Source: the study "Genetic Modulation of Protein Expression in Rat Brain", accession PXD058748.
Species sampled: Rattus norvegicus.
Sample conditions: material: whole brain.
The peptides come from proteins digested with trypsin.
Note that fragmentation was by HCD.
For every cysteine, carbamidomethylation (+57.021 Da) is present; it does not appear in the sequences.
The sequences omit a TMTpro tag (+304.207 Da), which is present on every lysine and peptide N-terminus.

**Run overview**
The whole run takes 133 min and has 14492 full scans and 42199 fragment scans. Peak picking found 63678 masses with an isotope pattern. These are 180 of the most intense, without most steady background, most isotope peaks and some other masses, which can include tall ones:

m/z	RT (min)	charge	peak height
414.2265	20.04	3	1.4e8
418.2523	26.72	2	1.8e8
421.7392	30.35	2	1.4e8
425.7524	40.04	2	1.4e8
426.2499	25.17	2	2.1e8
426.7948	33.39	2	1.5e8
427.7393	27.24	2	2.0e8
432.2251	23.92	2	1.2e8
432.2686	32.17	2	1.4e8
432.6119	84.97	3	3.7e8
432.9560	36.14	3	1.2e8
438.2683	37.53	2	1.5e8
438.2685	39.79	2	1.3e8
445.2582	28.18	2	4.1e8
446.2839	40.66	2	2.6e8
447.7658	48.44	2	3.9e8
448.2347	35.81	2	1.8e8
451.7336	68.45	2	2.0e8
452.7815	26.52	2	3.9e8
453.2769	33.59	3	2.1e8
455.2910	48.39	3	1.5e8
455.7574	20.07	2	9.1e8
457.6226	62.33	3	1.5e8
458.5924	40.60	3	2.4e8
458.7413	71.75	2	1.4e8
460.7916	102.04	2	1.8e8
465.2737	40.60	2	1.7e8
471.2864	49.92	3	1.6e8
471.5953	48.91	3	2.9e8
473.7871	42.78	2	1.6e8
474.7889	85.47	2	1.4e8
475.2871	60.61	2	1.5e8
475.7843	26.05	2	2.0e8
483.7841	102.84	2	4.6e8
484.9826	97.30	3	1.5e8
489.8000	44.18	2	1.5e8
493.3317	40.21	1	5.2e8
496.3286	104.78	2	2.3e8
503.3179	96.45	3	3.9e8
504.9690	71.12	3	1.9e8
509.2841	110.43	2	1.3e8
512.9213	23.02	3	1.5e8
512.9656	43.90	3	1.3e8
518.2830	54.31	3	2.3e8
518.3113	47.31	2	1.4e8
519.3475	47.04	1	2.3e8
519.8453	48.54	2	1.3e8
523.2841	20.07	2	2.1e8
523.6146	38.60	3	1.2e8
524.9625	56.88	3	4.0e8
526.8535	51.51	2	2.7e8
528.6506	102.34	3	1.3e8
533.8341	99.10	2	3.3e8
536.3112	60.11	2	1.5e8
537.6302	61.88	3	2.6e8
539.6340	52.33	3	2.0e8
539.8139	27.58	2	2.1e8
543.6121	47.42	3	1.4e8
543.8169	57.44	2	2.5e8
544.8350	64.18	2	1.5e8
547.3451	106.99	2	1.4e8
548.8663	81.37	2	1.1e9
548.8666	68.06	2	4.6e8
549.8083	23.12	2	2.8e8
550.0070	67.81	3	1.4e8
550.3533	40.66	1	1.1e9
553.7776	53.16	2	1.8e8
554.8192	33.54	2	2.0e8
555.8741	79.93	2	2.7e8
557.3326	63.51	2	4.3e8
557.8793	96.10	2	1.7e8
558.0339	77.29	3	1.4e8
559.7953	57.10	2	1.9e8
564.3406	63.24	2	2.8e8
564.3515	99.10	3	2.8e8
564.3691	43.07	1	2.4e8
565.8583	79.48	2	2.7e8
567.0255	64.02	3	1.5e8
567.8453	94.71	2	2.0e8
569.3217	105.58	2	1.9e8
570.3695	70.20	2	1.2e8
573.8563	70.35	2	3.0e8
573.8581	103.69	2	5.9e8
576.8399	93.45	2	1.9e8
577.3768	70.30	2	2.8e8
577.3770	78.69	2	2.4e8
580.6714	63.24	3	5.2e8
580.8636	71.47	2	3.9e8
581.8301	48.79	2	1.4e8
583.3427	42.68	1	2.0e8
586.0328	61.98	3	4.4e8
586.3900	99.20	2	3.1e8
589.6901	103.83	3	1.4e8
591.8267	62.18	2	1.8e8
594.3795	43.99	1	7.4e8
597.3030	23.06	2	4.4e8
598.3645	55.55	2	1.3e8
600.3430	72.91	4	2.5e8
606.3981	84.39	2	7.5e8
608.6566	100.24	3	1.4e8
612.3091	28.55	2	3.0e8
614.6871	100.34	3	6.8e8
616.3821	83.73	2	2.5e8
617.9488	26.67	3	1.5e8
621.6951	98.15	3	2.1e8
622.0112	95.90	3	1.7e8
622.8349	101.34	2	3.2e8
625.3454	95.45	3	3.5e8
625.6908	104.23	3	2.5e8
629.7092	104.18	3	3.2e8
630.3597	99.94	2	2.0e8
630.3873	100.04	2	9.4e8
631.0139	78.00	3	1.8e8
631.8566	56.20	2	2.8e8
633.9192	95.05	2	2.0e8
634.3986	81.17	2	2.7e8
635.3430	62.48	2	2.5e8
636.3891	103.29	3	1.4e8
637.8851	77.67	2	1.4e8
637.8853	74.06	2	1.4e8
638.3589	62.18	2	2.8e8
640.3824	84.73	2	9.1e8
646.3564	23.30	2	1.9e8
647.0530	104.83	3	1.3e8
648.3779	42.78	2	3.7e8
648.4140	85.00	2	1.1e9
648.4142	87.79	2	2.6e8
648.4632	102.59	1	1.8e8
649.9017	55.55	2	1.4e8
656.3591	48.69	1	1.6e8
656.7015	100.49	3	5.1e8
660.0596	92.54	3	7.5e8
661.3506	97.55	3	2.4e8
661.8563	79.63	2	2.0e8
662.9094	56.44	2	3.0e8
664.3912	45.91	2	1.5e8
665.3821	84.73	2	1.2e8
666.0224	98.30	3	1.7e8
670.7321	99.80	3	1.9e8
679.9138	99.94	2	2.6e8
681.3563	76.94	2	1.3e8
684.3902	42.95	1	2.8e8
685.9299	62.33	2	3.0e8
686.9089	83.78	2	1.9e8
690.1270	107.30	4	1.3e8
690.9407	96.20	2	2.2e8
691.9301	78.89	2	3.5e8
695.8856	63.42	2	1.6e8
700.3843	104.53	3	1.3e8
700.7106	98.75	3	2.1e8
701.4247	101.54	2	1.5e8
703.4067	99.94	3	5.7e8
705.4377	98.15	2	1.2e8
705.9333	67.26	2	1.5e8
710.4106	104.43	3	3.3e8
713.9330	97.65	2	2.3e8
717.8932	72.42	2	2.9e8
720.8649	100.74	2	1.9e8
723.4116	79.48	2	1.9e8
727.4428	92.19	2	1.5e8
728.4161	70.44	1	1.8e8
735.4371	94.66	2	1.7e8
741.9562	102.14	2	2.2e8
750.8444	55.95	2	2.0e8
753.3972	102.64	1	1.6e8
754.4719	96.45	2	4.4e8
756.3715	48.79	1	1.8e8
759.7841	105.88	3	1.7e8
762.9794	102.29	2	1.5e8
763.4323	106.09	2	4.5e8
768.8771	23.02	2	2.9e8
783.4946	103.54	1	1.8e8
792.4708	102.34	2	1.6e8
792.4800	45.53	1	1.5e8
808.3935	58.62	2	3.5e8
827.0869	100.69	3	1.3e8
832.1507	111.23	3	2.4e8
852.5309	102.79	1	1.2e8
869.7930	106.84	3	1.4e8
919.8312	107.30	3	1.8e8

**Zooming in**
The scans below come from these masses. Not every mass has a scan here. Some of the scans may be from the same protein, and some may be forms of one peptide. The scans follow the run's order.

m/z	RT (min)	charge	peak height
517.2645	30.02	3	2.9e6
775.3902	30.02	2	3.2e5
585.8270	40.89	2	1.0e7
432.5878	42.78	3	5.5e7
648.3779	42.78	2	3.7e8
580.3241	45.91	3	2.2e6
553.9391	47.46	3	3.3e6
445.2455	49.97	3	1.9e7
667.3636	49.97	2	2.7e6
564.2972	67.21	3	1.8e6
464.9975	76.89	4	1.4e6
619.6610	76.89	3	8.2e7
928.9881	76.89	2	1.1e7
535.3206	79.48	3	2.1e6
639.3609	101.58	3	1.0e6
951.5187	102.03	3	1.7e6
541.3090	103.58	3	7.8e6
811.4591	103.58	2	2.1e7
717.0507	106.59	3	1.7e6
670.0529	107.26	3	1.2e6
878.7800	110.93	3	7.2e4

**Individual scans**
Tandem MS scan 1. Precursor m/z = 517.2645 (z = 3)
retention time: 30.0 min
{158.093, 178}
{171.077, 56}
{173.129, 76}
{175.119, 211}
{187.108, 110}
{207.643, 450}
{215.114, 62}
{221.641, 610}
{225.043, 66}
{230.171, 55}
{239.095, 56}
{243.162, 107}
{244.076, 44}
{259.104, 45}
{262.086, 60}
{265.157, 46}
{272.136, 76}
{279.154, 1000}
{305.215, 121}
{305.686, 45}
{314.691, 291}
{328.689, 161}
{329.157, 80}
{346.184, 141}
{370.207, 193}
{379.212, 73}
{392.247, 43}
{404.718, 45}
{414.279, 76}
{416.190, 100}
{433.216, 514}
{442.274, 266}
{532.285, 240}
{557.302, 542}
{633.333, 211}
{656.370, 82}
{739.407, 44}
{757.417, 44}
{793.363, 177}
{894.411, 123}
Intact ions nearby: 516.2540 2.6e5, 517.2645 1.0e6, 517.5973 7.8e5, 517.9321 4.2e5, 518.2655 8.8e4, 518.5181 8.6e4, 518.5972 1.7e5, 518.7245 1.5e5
Rank 1: HDVTCTVSGGGR
Assignment confidence: 0.99
Alternatives: none
Source protein: Small ribosomal subunit protein uS9m (Mrps9, A6INQ7)
Fragment annotation: 175.119 [y1], 346.184 [y4], 433.216 [y5], 532.285 [y6], 633.333 [y7], 793.363 [y8], 894.411 [y9], 442.274 [b1], 221.641 [b1^2+], 557.302 [b2], 279.154 [b2^2+], 656.370 [b3], 328.689 [b3^2+], 757.417 [b4], 379.212 [b4^2+], 158.093 [y1-NH3], 215.114 [y2-NH3], 272.136 [y3-NH3], 329.157 [y4-NH3], 416.190 [y5-NH3], 739.407 [b4-H2O], 370.207 [b4-H2O^2+], 414.279 [a1], 187.108 [int VS], 244.076 [int TC-H2O], 259.104 [int SGGG], 262.086 [int TC], 305.215 [whole tag]

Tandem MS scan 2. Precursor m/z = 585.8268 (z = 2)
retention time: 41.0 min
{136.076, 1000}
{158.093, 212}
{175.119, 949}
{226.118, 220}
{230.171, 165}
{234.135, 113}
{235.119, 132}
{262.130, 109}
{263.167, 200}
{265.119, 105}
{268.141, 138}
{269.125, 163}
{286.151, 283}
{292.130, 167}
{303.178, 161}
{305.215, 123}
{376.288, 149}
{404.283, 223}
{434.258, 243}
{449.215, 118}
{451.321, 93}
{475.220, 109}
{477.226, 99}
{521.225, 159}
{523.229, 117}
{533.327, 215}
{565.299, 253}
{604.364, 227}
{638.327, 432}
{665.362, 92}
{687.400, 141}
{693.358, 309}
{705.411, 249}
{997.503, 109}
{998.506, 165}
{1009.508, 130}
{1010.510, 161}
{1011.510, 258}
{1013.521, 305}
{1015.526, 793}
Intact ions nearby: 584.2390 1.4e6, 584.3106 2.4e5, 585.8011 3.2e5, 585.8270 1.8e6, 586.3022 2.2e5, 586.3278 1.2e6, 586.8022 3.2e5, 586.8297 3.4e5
Rank 1: VEATYQR
Assignment confidence: 0.99
Alternatives: none
Source protein: UMP-CMP kinase 2, mitochondrial (Cmpk2, D3ZC63)
Fragment annotation: 175.119 [y1], 303.178 [y2], 638.327 [y5], 404.283 [b1], 533.327 [b2], 604.364 [b3], 705.411 [b4], 158.093 [y1-NH3], 286.151 [y2-NH3], 449.215 [y3-NH3], 687.400 [b4-H2O], 376.288 [a1], 265.119 [int TY], 292.130 [int YQ], 136.076 [Y immonium], 305.215 [whole tag]

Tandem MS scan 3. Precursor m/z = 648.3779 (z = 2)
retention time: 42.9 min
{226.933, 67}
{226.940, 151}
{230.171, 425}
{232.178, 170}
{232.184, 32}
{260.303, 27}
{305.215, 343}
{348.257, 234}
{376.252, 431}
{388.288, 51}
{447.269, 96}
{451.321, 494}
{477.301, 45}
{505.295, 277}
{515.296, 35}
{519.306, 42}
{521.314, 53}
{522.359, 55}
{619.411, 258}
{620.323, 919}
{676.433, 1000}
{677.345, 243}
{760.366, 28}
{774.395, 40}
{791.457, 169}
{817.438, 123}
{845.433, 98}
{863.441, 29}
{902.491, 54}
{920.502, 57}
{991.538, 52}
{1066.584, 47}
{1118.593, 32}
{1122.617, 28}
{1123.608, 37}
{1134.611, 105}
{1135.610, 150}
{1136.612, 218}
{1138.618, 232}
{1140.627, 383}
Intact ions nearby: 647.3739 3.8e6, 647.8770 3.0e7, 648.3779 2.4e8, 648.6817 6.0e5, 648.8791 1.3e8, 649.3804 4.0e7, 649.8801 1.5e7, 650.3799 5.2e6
Rank 1: AEDGPAK
Assignment confidence: 0.99
Alternatives: none
Source protein: Neuromodulin (Gap43, P07936)
Fragment annotation: 451.321 [y1], 522.359 [y2], 619.411 [y3], 676.433 [y4], 791.457 [y5], 920.502 [y6], 376.252 [b1], 505.295 [b2], 620.323 [b3], 677.345 [b4], 774.395 [b5], 845.433 [b6], 902.491 [y6-H2O], 348.257 [a1], 477.301 [a2], 817.438 [a6], 305.215 [whole tag]

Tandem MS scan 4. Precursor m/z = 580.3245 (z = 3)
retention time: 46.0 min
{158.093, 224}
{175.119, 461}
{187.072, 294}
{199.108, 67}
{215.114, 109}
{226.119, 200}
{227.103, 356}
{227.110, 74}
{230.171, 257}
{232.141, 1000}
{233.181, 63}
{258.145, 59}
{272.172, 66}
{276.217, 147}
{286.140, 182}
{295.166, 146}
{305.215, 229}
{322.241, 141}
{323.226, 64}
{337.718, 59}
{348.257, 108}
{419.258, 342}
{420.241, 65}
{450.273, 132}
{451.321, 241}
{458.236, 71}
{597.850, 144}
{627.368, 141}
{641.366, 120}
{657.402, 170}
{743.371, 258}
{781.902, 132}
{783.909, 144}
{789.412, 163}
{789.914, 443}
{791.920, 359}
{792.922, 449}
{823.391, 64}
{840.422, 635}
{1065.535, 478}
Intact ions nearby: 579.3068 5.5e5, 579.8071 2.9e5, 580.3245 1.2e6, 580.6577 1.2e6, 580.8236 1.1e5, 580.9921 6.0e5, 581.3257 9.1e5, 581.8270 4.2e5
Rank 1: NVRPQPPTSPEGR
Assignment confidence: 0.99
Alternatives: none
Source protein: Utrophin (Utrn, G3V7L1)
Fragment annotation: 175.119 [y1], 232.141 [y2], 458.236 [y4], 743.371 [y7], 840.422 [y8], 1065.535 [y10], 419.258 [b1], 337.718 [b3^2+], 450.273 [b5^2+], 597.850 [b8^2+], 641.366 [b9^2+], 158.093 [y1-NH3], 215.114 [y2-NH3], 823.391 [y8-NH3], 657.402 [b3-NH3], 187.072 [int EG], 199.108 [int PT], 226.119 [int PQ], 227.103 [int PE], 286.140 [int PTS], 305.215 [whole tag]

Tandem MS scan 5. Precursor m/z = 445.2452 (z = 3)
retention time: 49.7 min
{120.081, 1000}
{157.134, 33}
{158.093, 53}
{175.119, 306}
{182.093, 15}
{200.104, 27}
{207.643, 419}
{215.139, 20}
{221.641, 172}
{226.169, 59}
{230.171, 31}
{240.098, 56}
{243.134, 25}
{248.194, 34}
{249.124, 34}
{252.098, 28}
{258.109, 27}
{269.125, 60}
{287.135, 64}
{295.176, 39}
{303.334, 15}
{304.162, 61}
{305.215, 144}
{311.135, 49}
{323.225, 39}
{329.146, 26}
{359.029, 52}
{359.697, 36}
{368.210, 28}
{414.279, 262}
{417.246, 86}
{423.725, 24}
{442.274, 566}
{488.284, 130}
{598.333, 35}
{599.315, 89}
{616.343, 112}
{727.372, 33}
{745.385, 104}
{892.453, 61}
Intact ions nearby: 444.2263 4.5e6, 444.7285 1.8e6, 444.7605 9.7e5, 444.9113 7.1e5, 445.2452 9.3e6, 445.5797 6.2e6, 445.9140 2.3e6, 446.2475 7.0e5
Rank 1: HFEQAIER
Assignment confidence: 0.99
Alternatives: none
Source protein: AFG3 like matrix AAA peptidase subunit 2 (Afg3l2, F1LN92)
Fragment annotation: 175.119 [y1], 304.162 [y2], 417.246 [y3], 488.284 [y4], 616.343 [y5], 745.385 [y6], 892.453 [y7], 442.274 [b1], 221.641 [b1^2+], 295.176 [b2^2+], 359.697 [b3^2+], 423.725 [b4^2+], 158.093 [y1-NH3], 287.135 [y2-NH3], 598.333 [y5-H2O], 599.315 [y5-NH3], 727.372 [y6-H2O], 414.279 [a1], 200.104 [int QA], 215.139 [int IE-CO], 240.098 [int EQ-H2O], 243.134 [int IE], 258.109 [int EQ], 311.135 [int EQA-H2O], 329.146 [int EQA], 120.081 [F immonium], 305.215 [whole tag]

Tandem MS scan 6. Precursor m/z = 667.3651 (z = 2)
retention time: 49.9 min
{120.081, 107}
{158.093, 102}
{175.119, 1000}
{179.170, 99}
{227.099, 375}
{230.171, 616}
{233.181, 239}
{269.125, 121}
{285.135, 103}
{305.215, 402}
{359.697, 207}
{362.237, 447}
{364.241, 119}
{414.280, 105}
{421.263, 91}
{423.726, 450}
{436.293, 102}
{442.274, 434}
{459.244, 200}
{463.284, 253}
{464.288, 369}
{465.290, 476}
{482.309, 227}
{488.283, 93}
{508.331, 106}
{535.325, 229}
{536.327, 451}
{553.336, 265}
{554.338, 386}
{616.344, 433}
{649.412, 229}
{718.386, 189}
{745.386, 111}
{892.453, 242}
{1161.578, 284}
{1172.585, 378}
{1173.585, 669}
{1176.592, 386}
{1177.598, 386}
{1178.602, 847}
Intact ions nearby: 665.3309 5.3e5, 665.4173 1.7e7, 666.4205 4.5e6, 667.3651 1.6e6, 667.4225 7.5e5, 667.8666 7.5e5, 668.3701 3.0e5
Same neutral mass as scan 5, in a different charge state and at about the same time. The peaks in common include that scan's b1, b4^2+, y1, y4, y5, y6 and y7.
Rank 1: HFEQAIER
Assignment confidence: 0.99
Alternatives: none
Source protein: AFG3 like matrix AAA peptidase subunit 2 (Afg3l2, F1LN92)
Fragment annotation: 175.119 [y1], 488.283 [y4], 616.344 [y5], 745.386 [y6], 892.453 [y7], 442.274 [b1], 718.386 [b3], 423.726 [b4^2+], 459.244 [b5^2+], 158.093 [y1-NH3], 414.280 [a1], 120.081 [F immonium], 305.215 [whole tag]

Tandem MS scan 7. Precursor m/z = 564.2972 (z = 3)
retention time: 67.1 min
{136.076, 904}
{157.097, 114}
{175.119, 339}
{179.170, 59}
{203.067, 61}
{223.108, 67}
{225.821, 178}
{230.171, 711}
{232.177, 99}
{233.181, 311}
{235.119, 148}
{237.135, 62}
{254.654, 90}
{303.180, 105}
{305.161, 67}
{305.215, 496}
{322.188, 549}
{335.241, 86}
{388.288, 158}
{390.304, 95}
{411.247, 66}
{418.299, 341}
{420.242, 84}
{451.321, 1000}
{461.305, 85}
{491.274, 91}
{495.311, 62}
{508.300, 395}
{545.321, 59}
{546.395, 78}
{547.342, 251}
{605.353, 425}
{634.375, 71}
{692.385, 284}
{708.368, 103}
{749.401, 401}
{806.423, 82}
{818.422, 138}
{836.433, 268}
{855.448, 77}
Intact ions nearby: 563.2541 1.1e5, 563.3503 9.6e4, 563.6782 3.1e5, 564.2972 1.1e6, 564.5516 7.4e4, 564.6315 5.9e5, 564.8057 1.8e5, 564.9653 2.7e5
Rank 1: LESDSYSPPHVR
Assignment confidence: 0.99
Alternatives: none
Source protein: Ral GTPase-activating protein subunit beta (Ralgapb, P86410)
Fragment annotation: 175.119 [y1], 411.247 [y3], 508.300 [y4], 254.654 [y4^2+], 605.353 [y5], 303.180 [y5^2+], 692.385 [y6], 855.448 [y7], 418.299 [b1], 547.342 [b2], 634.375 [b3], 749.401 [b4], 836.433 [b5], 491.274 [y4-NH3], 818.422 [b5-H2O], 390.304 [a1], 203.067 [int SD], 235.119 [int PH], 237.135 [int HV], 136.076 [Y immonium], 305.215 [whole tag]

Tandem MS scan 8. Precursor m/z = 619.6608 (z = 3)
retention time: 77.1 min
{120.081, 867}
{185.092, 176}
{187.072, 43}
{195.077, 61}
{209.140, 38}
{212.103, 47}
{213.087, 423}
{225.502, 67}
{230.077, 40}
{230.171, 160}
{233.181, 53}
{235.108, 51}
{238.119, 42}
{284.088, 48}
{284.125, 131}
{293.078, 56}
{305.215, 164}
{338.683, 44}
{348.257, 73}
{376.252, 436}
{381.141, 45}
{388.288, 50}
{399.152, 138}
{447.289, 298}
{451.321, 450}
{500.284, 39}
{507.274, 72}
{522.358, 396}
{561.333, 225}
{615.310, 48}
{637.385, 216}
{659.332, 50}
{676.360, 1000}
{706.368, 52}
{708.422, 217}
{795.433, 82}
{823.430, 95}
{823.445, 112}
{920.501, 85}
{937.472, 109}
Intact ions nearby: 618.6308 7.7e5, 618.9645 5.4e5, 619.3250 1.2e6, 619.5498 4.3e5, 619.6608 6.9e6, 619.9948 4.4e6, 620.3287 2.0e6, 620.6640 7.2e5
Rank 1: AANDFNPDADAK
Assignment confidence: 0.99
Alternatives: none
Source protein: Annexin A6 (Anxa6, P48037)
Fragment annotation: 451.321 [y1], 522.358 [y2], 637.385 [y3], 708.422 [y4], 823.445 [y5], 920.501 [y6], 376.252 [b1], 447.289 [b2], 561.333 [b3], 676.360 [b4], 823.430 [b5], 937.472 [b6], 659.332 [b4-NH3], 348.257 [a1], 795.433 [a5], 185.092 [int PD-CO], 187.072 [int DA], 212.103 [int NP], 213.087 [int PD], 230.077 [int ND], 284.125 [int PDA], 399.152 [int PDAD], 120.081 [F immonium], 305.215 [whole tag]

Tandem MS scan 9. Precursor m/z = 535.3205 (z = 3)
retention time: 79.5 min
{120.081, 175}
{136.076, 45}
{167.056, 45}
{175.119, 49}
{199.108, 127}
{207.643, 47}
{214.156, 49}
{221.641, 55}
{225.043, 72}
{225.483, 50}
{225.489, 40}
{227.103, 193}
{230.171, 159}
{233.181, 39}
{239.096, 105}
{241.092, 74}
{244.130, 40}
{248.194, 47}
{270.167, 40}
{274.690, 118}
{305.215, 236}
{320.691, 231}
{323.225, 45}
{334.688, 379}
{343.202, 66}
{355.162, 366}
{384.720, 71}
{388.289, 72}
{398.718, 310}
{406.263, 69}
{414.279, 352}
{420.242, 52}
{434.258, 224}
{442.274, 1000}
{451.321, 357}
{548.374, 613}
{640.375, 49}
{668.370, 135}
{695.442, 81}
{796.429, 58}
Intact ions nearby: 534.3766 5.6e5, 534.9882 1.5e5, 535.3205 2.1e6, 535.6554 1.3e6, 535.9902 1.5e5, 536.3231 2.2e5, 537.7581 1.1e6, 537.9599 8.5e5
Rank 1: HPEQIFPK
Assignment confidence: 0.99
Alternatives: none
Source protein: Small ribosomal subunit protein uS9m (Mrps9, A6INQ7)
Fragment annotation: 451.321 [y1], 548.374 [y2], 274.690 [y2^2+], 695.442 [y3], 442.274 [b1], 221.641 [b1^2+], 270.167 [b2^2+], 668.370 [b3], 334.688 [b3^2+], 796.429 [b4], 398.718 [b4^2+], 414.279 [a1], 640.375 [a3], 199.108 [int PE-CO], 227.103 [int PE], 355.162 [int PEQ], 120.081 [F immonium], 305.215 [whole tag]

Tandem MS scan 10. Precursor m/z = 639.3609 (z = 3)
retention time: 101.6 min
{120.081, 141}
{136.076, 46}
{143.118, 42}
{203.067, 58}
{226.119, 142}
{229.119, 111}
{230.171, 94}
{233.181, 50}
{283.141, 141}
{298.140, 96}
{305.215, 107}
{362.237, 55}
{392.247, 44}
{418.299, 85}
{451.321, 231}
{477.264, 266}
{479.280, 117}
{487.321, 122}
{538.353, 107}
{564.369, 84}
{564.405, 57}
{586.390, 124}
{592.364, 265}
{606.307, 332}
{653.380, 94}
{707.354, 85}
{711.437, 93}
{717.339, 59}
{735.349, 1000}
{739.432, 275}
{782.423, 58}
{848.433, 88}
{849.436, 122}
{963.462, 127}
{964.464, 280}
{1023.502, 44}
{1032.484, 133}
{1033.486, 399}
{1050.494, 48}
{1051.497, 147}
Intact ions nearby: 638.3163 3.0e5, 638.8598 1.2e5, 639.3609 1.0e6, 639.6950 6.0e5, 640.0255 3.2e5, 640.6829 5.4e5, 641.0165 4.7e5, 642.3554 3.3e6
Rank 1: SSLFPQGLEDSK
Assignment confidence: 0.99
Alternatives: none
Source protein: Glutamate receptor ionotropic, NMDA 2A (Grin2a, Q00959)
Fragment annotation: 451.321 [y1], 538.353 [y2], 653.380 [y3], 782.423 [y4], 392.247 [b1], 479.280 [b2], 592.364 [b3], 739.432 [b4], 564.369 [a3], 711.437 [a4], 283.141 [int PQG], 120.081 [F immonium], 305.215 [whole tag]

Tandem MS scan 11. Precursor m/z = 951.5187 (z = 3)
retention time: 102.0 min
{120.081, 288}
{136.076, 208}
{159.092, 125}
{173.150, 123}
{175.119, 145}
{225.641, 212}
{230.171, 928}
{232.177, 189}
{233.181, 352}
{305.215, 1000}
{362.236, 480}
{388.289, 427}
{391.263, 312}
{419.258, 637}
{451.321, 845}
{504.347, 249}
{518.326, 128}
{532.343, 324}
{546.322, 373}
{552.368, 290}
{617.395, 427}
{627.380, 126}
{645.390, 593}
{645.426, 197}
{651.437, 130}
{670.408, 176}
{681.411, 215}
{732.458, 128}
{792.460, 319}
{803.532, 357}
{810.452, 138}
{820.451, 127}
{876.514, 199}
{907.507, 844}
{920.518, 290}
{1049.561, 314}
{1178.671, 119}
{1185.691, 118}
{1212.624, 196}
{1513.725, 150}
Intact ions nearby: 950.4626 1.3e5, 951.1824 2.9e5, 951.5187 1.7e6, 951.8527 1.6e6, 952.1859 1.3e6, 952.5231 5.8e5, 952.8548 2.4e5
Rank 1: GPSVFQEYWDKPEETK
Assignment confidence: 0.99
Alternatives: none
Source protein: Acyl-CoA synthetase family member 3 (Acsf3, D3ZUX7)
Fragment annotation: 451.321 [y1], 552.368 [y2], 681.411 [y3], 810.452 [y4], 907.507 [y5], 670.408 [y6^2+], 362.236 [b1], 546.322 [b3], 645.390 [b4], 792.460 [b5], 920.518 [b6], 1049.561 [b7], 1212.624 [b8], 1513.725 [b10], 627.380 [b4-H2O], 518.326 [a3], 617.395 [a4], 120.081 [F immonium], 136.076 [Y immonium], 159.092 [W immonium], 305.215 [whole tag]

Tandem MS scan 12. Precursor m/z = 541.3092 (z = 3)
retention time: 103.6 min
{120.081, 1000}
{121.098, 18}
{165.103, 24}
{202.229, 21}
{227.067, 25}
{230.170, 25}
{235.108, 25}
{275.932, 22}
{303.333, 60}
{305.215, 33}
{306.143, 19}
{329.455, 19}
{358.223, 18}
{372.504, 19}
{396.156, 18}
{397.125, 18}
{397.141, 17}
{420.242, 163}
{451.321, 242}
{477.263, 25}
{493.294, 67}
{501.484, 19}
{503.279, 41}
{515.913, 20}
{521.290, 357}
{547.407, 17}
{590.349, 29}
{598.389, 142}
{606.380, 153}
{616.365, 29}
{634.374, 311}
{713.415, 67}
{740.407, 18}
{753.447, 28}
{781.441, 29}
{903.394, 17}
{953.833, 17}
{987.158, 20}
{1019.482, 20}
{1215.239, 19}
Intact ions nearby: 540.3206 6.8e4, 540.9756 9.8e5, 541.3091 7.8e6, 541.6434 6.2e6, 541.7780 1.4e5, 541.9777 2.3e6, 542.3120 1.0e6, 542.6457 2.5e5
Rank 1: DTLFQDFK
Assignment confidence: 0.99
Alternatives: none
Source protein: Unconventional myosin-Id (Myo1d, Q63357)
Fragment annotation: 451.321 [y1], 598.389 [y2], 713.415 [y3], 420.242 [b1], 521.290 [b2], 634.374 [b3], 781.441 [b4], 503.279 [b2-H2O], 616.365 [b3-H2O], 493.294 [a2], 606.380 [a3], 753.447 [a4], 120.081 [F immonium], 305.215 [whole tag]

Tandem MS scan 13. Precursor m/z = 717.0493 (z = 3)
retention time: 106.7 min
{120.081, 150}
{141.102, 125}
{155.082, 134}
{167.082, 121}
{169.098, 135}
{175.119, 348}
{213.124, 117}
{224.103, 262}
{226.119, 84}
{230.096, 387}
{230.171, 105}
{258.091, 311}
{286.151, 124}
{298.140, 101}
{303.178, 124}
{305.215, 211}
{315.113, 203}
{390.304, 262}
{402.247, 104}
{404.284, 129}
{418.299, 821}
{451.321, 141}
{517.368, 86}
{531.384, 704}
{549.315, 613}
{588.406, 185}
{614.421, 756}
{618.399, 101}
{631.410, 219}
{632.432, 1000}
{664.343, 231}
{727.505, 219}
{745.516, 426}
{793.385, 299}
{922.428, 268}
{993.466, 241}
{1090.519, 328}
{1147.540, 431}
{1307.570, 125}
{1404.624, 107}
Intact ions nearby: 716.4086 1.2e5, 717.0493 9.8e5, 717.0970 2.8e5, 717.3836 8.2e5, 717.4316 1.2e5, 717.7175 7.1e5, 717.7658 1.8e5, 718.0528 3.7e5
Rank 1: LLTLPCGPAEEDFVQR
Assignment confidence: 0.99
Alternatives: none
Source protein: Small ribosomal subunit protein uS9m (Mrps9, A6INQ7)
Fragment annotation: 175.119 [y1], 303.178 [y2], 402.247 [y3], 549.315 [y4], 664.343 [y5], 793.385 [y6], 922.428 [y7], 993.466 [y8], 1090.519 [y9], 1147.540 [y10], 1307.570 [y11], 1404.624 [y12], 418.299 [b1], 531.384 [b2], 632.432 [b3], 745.516 [b4], 286.151 [y2-NH3], 614.421 [b3-H2O], 727.505 [b4-H2O], 390.304 [a1], 141.102 [int PA-CO], 155.082 [int GP], 169.098 [int PA], 226.119 [int GPA], 230.096 [int PC-CO], 258.091 [int PC], 298.140 [int PAE], 315.113 [int PCG], 120.081 [F immonium], 305.215 [whole tag]

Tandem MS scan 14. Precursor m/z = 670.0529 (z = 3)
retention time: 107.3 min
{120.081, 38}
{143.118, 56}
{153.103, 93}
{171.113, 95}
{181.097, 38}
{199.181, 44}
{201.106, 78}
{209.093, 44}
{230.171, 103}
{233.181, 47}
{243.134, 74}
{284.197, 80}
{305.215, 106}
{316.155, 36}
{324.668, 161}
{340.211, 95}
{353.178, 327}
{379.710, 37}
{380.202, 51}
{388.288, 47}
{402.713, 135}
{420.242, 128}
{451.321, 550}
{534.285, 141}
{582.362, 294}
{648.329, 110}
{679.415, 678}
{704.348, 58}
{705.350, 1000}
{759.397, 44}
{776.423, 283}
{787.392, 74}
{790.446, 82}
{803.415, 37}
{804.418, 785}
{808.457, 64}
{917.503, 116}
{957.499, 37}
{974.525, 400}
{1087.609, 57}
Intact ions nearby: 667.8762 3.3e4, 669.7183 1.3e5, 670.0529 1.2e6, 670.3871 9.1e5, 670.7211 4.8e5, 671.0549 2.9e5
Rank 1: DNNGVIGLLEPMK
Assignment confidence: 0.99
Alternatives: none
Source protein: Regulator of chromosome condensation 1 (Rcc1, A0A8I6AEW5)
Fragment annotation: 451.321 [y1], 582.362 [y2], 679.415 [y3], 340.211 [y3^2+], 808.457 [y4], 420.242 [b1], 534.285 [b2], 648.329 [b3], 705.350 [b4], 804.418 [b5], 917.503 [b6], 974.525 [b7], 1087.609 [b8], 790.446 [y4-H2O], 787.392 [b5-NH3], 957.499 [b7-NH3], 776.423 [a5], 143.118 [int IG-CO], 171.113 [int IG], 243.134 [int LE], 284.197 [int IGL], 305.215 [whole tag]

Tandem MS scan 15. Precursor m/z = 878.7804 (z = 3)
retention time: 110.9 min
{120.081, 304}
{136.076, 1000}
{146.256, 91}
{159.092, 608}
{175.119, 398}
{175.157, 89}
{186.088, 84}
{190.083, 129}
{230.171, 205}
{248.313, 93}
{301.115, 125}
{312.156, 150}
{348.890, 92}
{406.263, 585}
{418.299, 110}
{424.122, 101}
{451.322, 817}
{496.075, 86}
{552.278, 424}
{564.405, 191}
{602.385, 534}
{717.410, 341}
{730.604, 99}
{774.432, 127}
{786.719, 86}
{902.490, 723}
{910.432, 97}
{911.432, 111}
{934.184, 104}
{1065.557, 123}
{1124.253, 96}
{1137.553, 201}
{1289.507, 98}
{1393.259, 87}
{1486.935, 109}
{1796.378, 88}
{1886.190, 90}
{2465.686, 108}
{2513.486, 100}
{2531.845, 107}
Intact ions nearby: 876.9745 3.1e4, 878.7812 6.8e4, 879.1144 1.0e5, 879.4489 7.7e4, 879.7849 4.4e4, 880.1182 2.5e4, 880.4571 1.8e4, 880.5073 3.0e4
Rank 1: TPVDGQYVWFNIGSVDTFER
Assignment confidence: 0.99
Alternatives: none
Source protein: AFG3 like matrix AAA peptidase subunit 2 (Afg3l2, F1LN92)
Fragment annotation: 175.119 [y1], 552.278 [y4], 910.432 [y8], 1137.553 [y10], 406.263 [b1], 602.385 [b3], 717.410 [b4], 774.432 [b5], 902.490 [b6], 1065.557 [b7], 186.088 [int GQ], 301.115 [int DGQ], 312.156 [int PVD], 120.081 [F immonium], 136.076 [Y immonium], 159.092 [W immonium], 911.432 [y8 iso1]

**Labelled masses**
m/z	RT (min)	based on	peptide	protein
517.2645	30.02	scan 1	HDVTCTVSGGGR	Mrps9
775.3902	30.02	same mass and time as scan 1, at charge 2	HDVTCTVSGGGR	Mrps9
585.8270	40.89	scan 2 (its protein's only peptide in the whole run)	VEATYQR	Cmpk2 (rests on one peptide)
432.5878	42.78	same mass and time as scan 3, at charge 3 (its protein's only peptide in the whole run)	AEDGPAK	Gap43 (rests on one peptide)
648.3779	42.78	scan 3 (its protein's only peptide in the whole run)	AEDGPAK	Gap43 (rests on one peptide)
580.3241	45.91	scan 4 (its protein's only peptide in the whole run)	NVRPQPPTSPEGR	Utrn (rests on one peptide)
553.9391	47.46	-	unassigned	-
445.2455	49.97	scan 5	HFEQAIER	Afg3l2
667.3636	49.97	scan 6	HFEQAIER	Afg3l2
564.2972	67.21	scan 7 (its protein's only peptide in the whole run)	LESDSYSPPHVR	Ralgapb (rests on one peptide)
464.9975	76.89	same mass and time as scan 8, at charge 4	AANDFNPDADAK	Anxa6
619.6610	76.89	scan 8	AANDFNPDADAK	Anxa6
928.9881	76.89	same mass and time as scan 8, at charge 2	AANDFNPDADAK	Anxa6
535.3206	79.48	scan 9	HPEQIFPK	Mrps9
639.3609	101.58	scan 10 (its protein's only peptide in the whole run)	SSLFPQGLEDSK	Grin2a (rests on one peptide)
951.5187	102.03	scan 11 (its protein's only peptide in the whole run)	GPSVFQEYWDKPEETK	Acsf3 (rests on one peptide)
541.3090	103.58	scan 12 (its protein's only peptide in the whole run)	DTLFQDFK	Myo1d (rests on one peptide)
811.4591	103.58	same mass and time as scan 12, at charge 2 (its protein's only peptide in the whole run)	DTLFQDFK	Myo1d (rests on one peptide)
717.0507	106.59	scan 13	LLTLPCGPAEEDFVQR	Mrps9
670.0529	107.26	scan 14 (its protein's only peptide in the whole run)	DNNGVIGLLEPMK	Rcc1 (rests on one peptide)
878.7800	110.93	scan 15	TPVDGQYVWFNIGSVDTFER	Afg3l2

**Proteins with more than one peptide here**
- Scans 1, 9 and 13: 3 peptides of Small ribosomal subunit protein uS9m (Mrps9, A6INQ7). These scans cover residues 127-134, 222-237 and 320-331 of its 390 residues.
- Scans 5, 6 and 15: 2 peptides of AFG3 like matrix AAA peptidase subunit 2 (Afg3l2, F1LN92). These scans cover residues 204-223 and 543-550 of its 802 residues.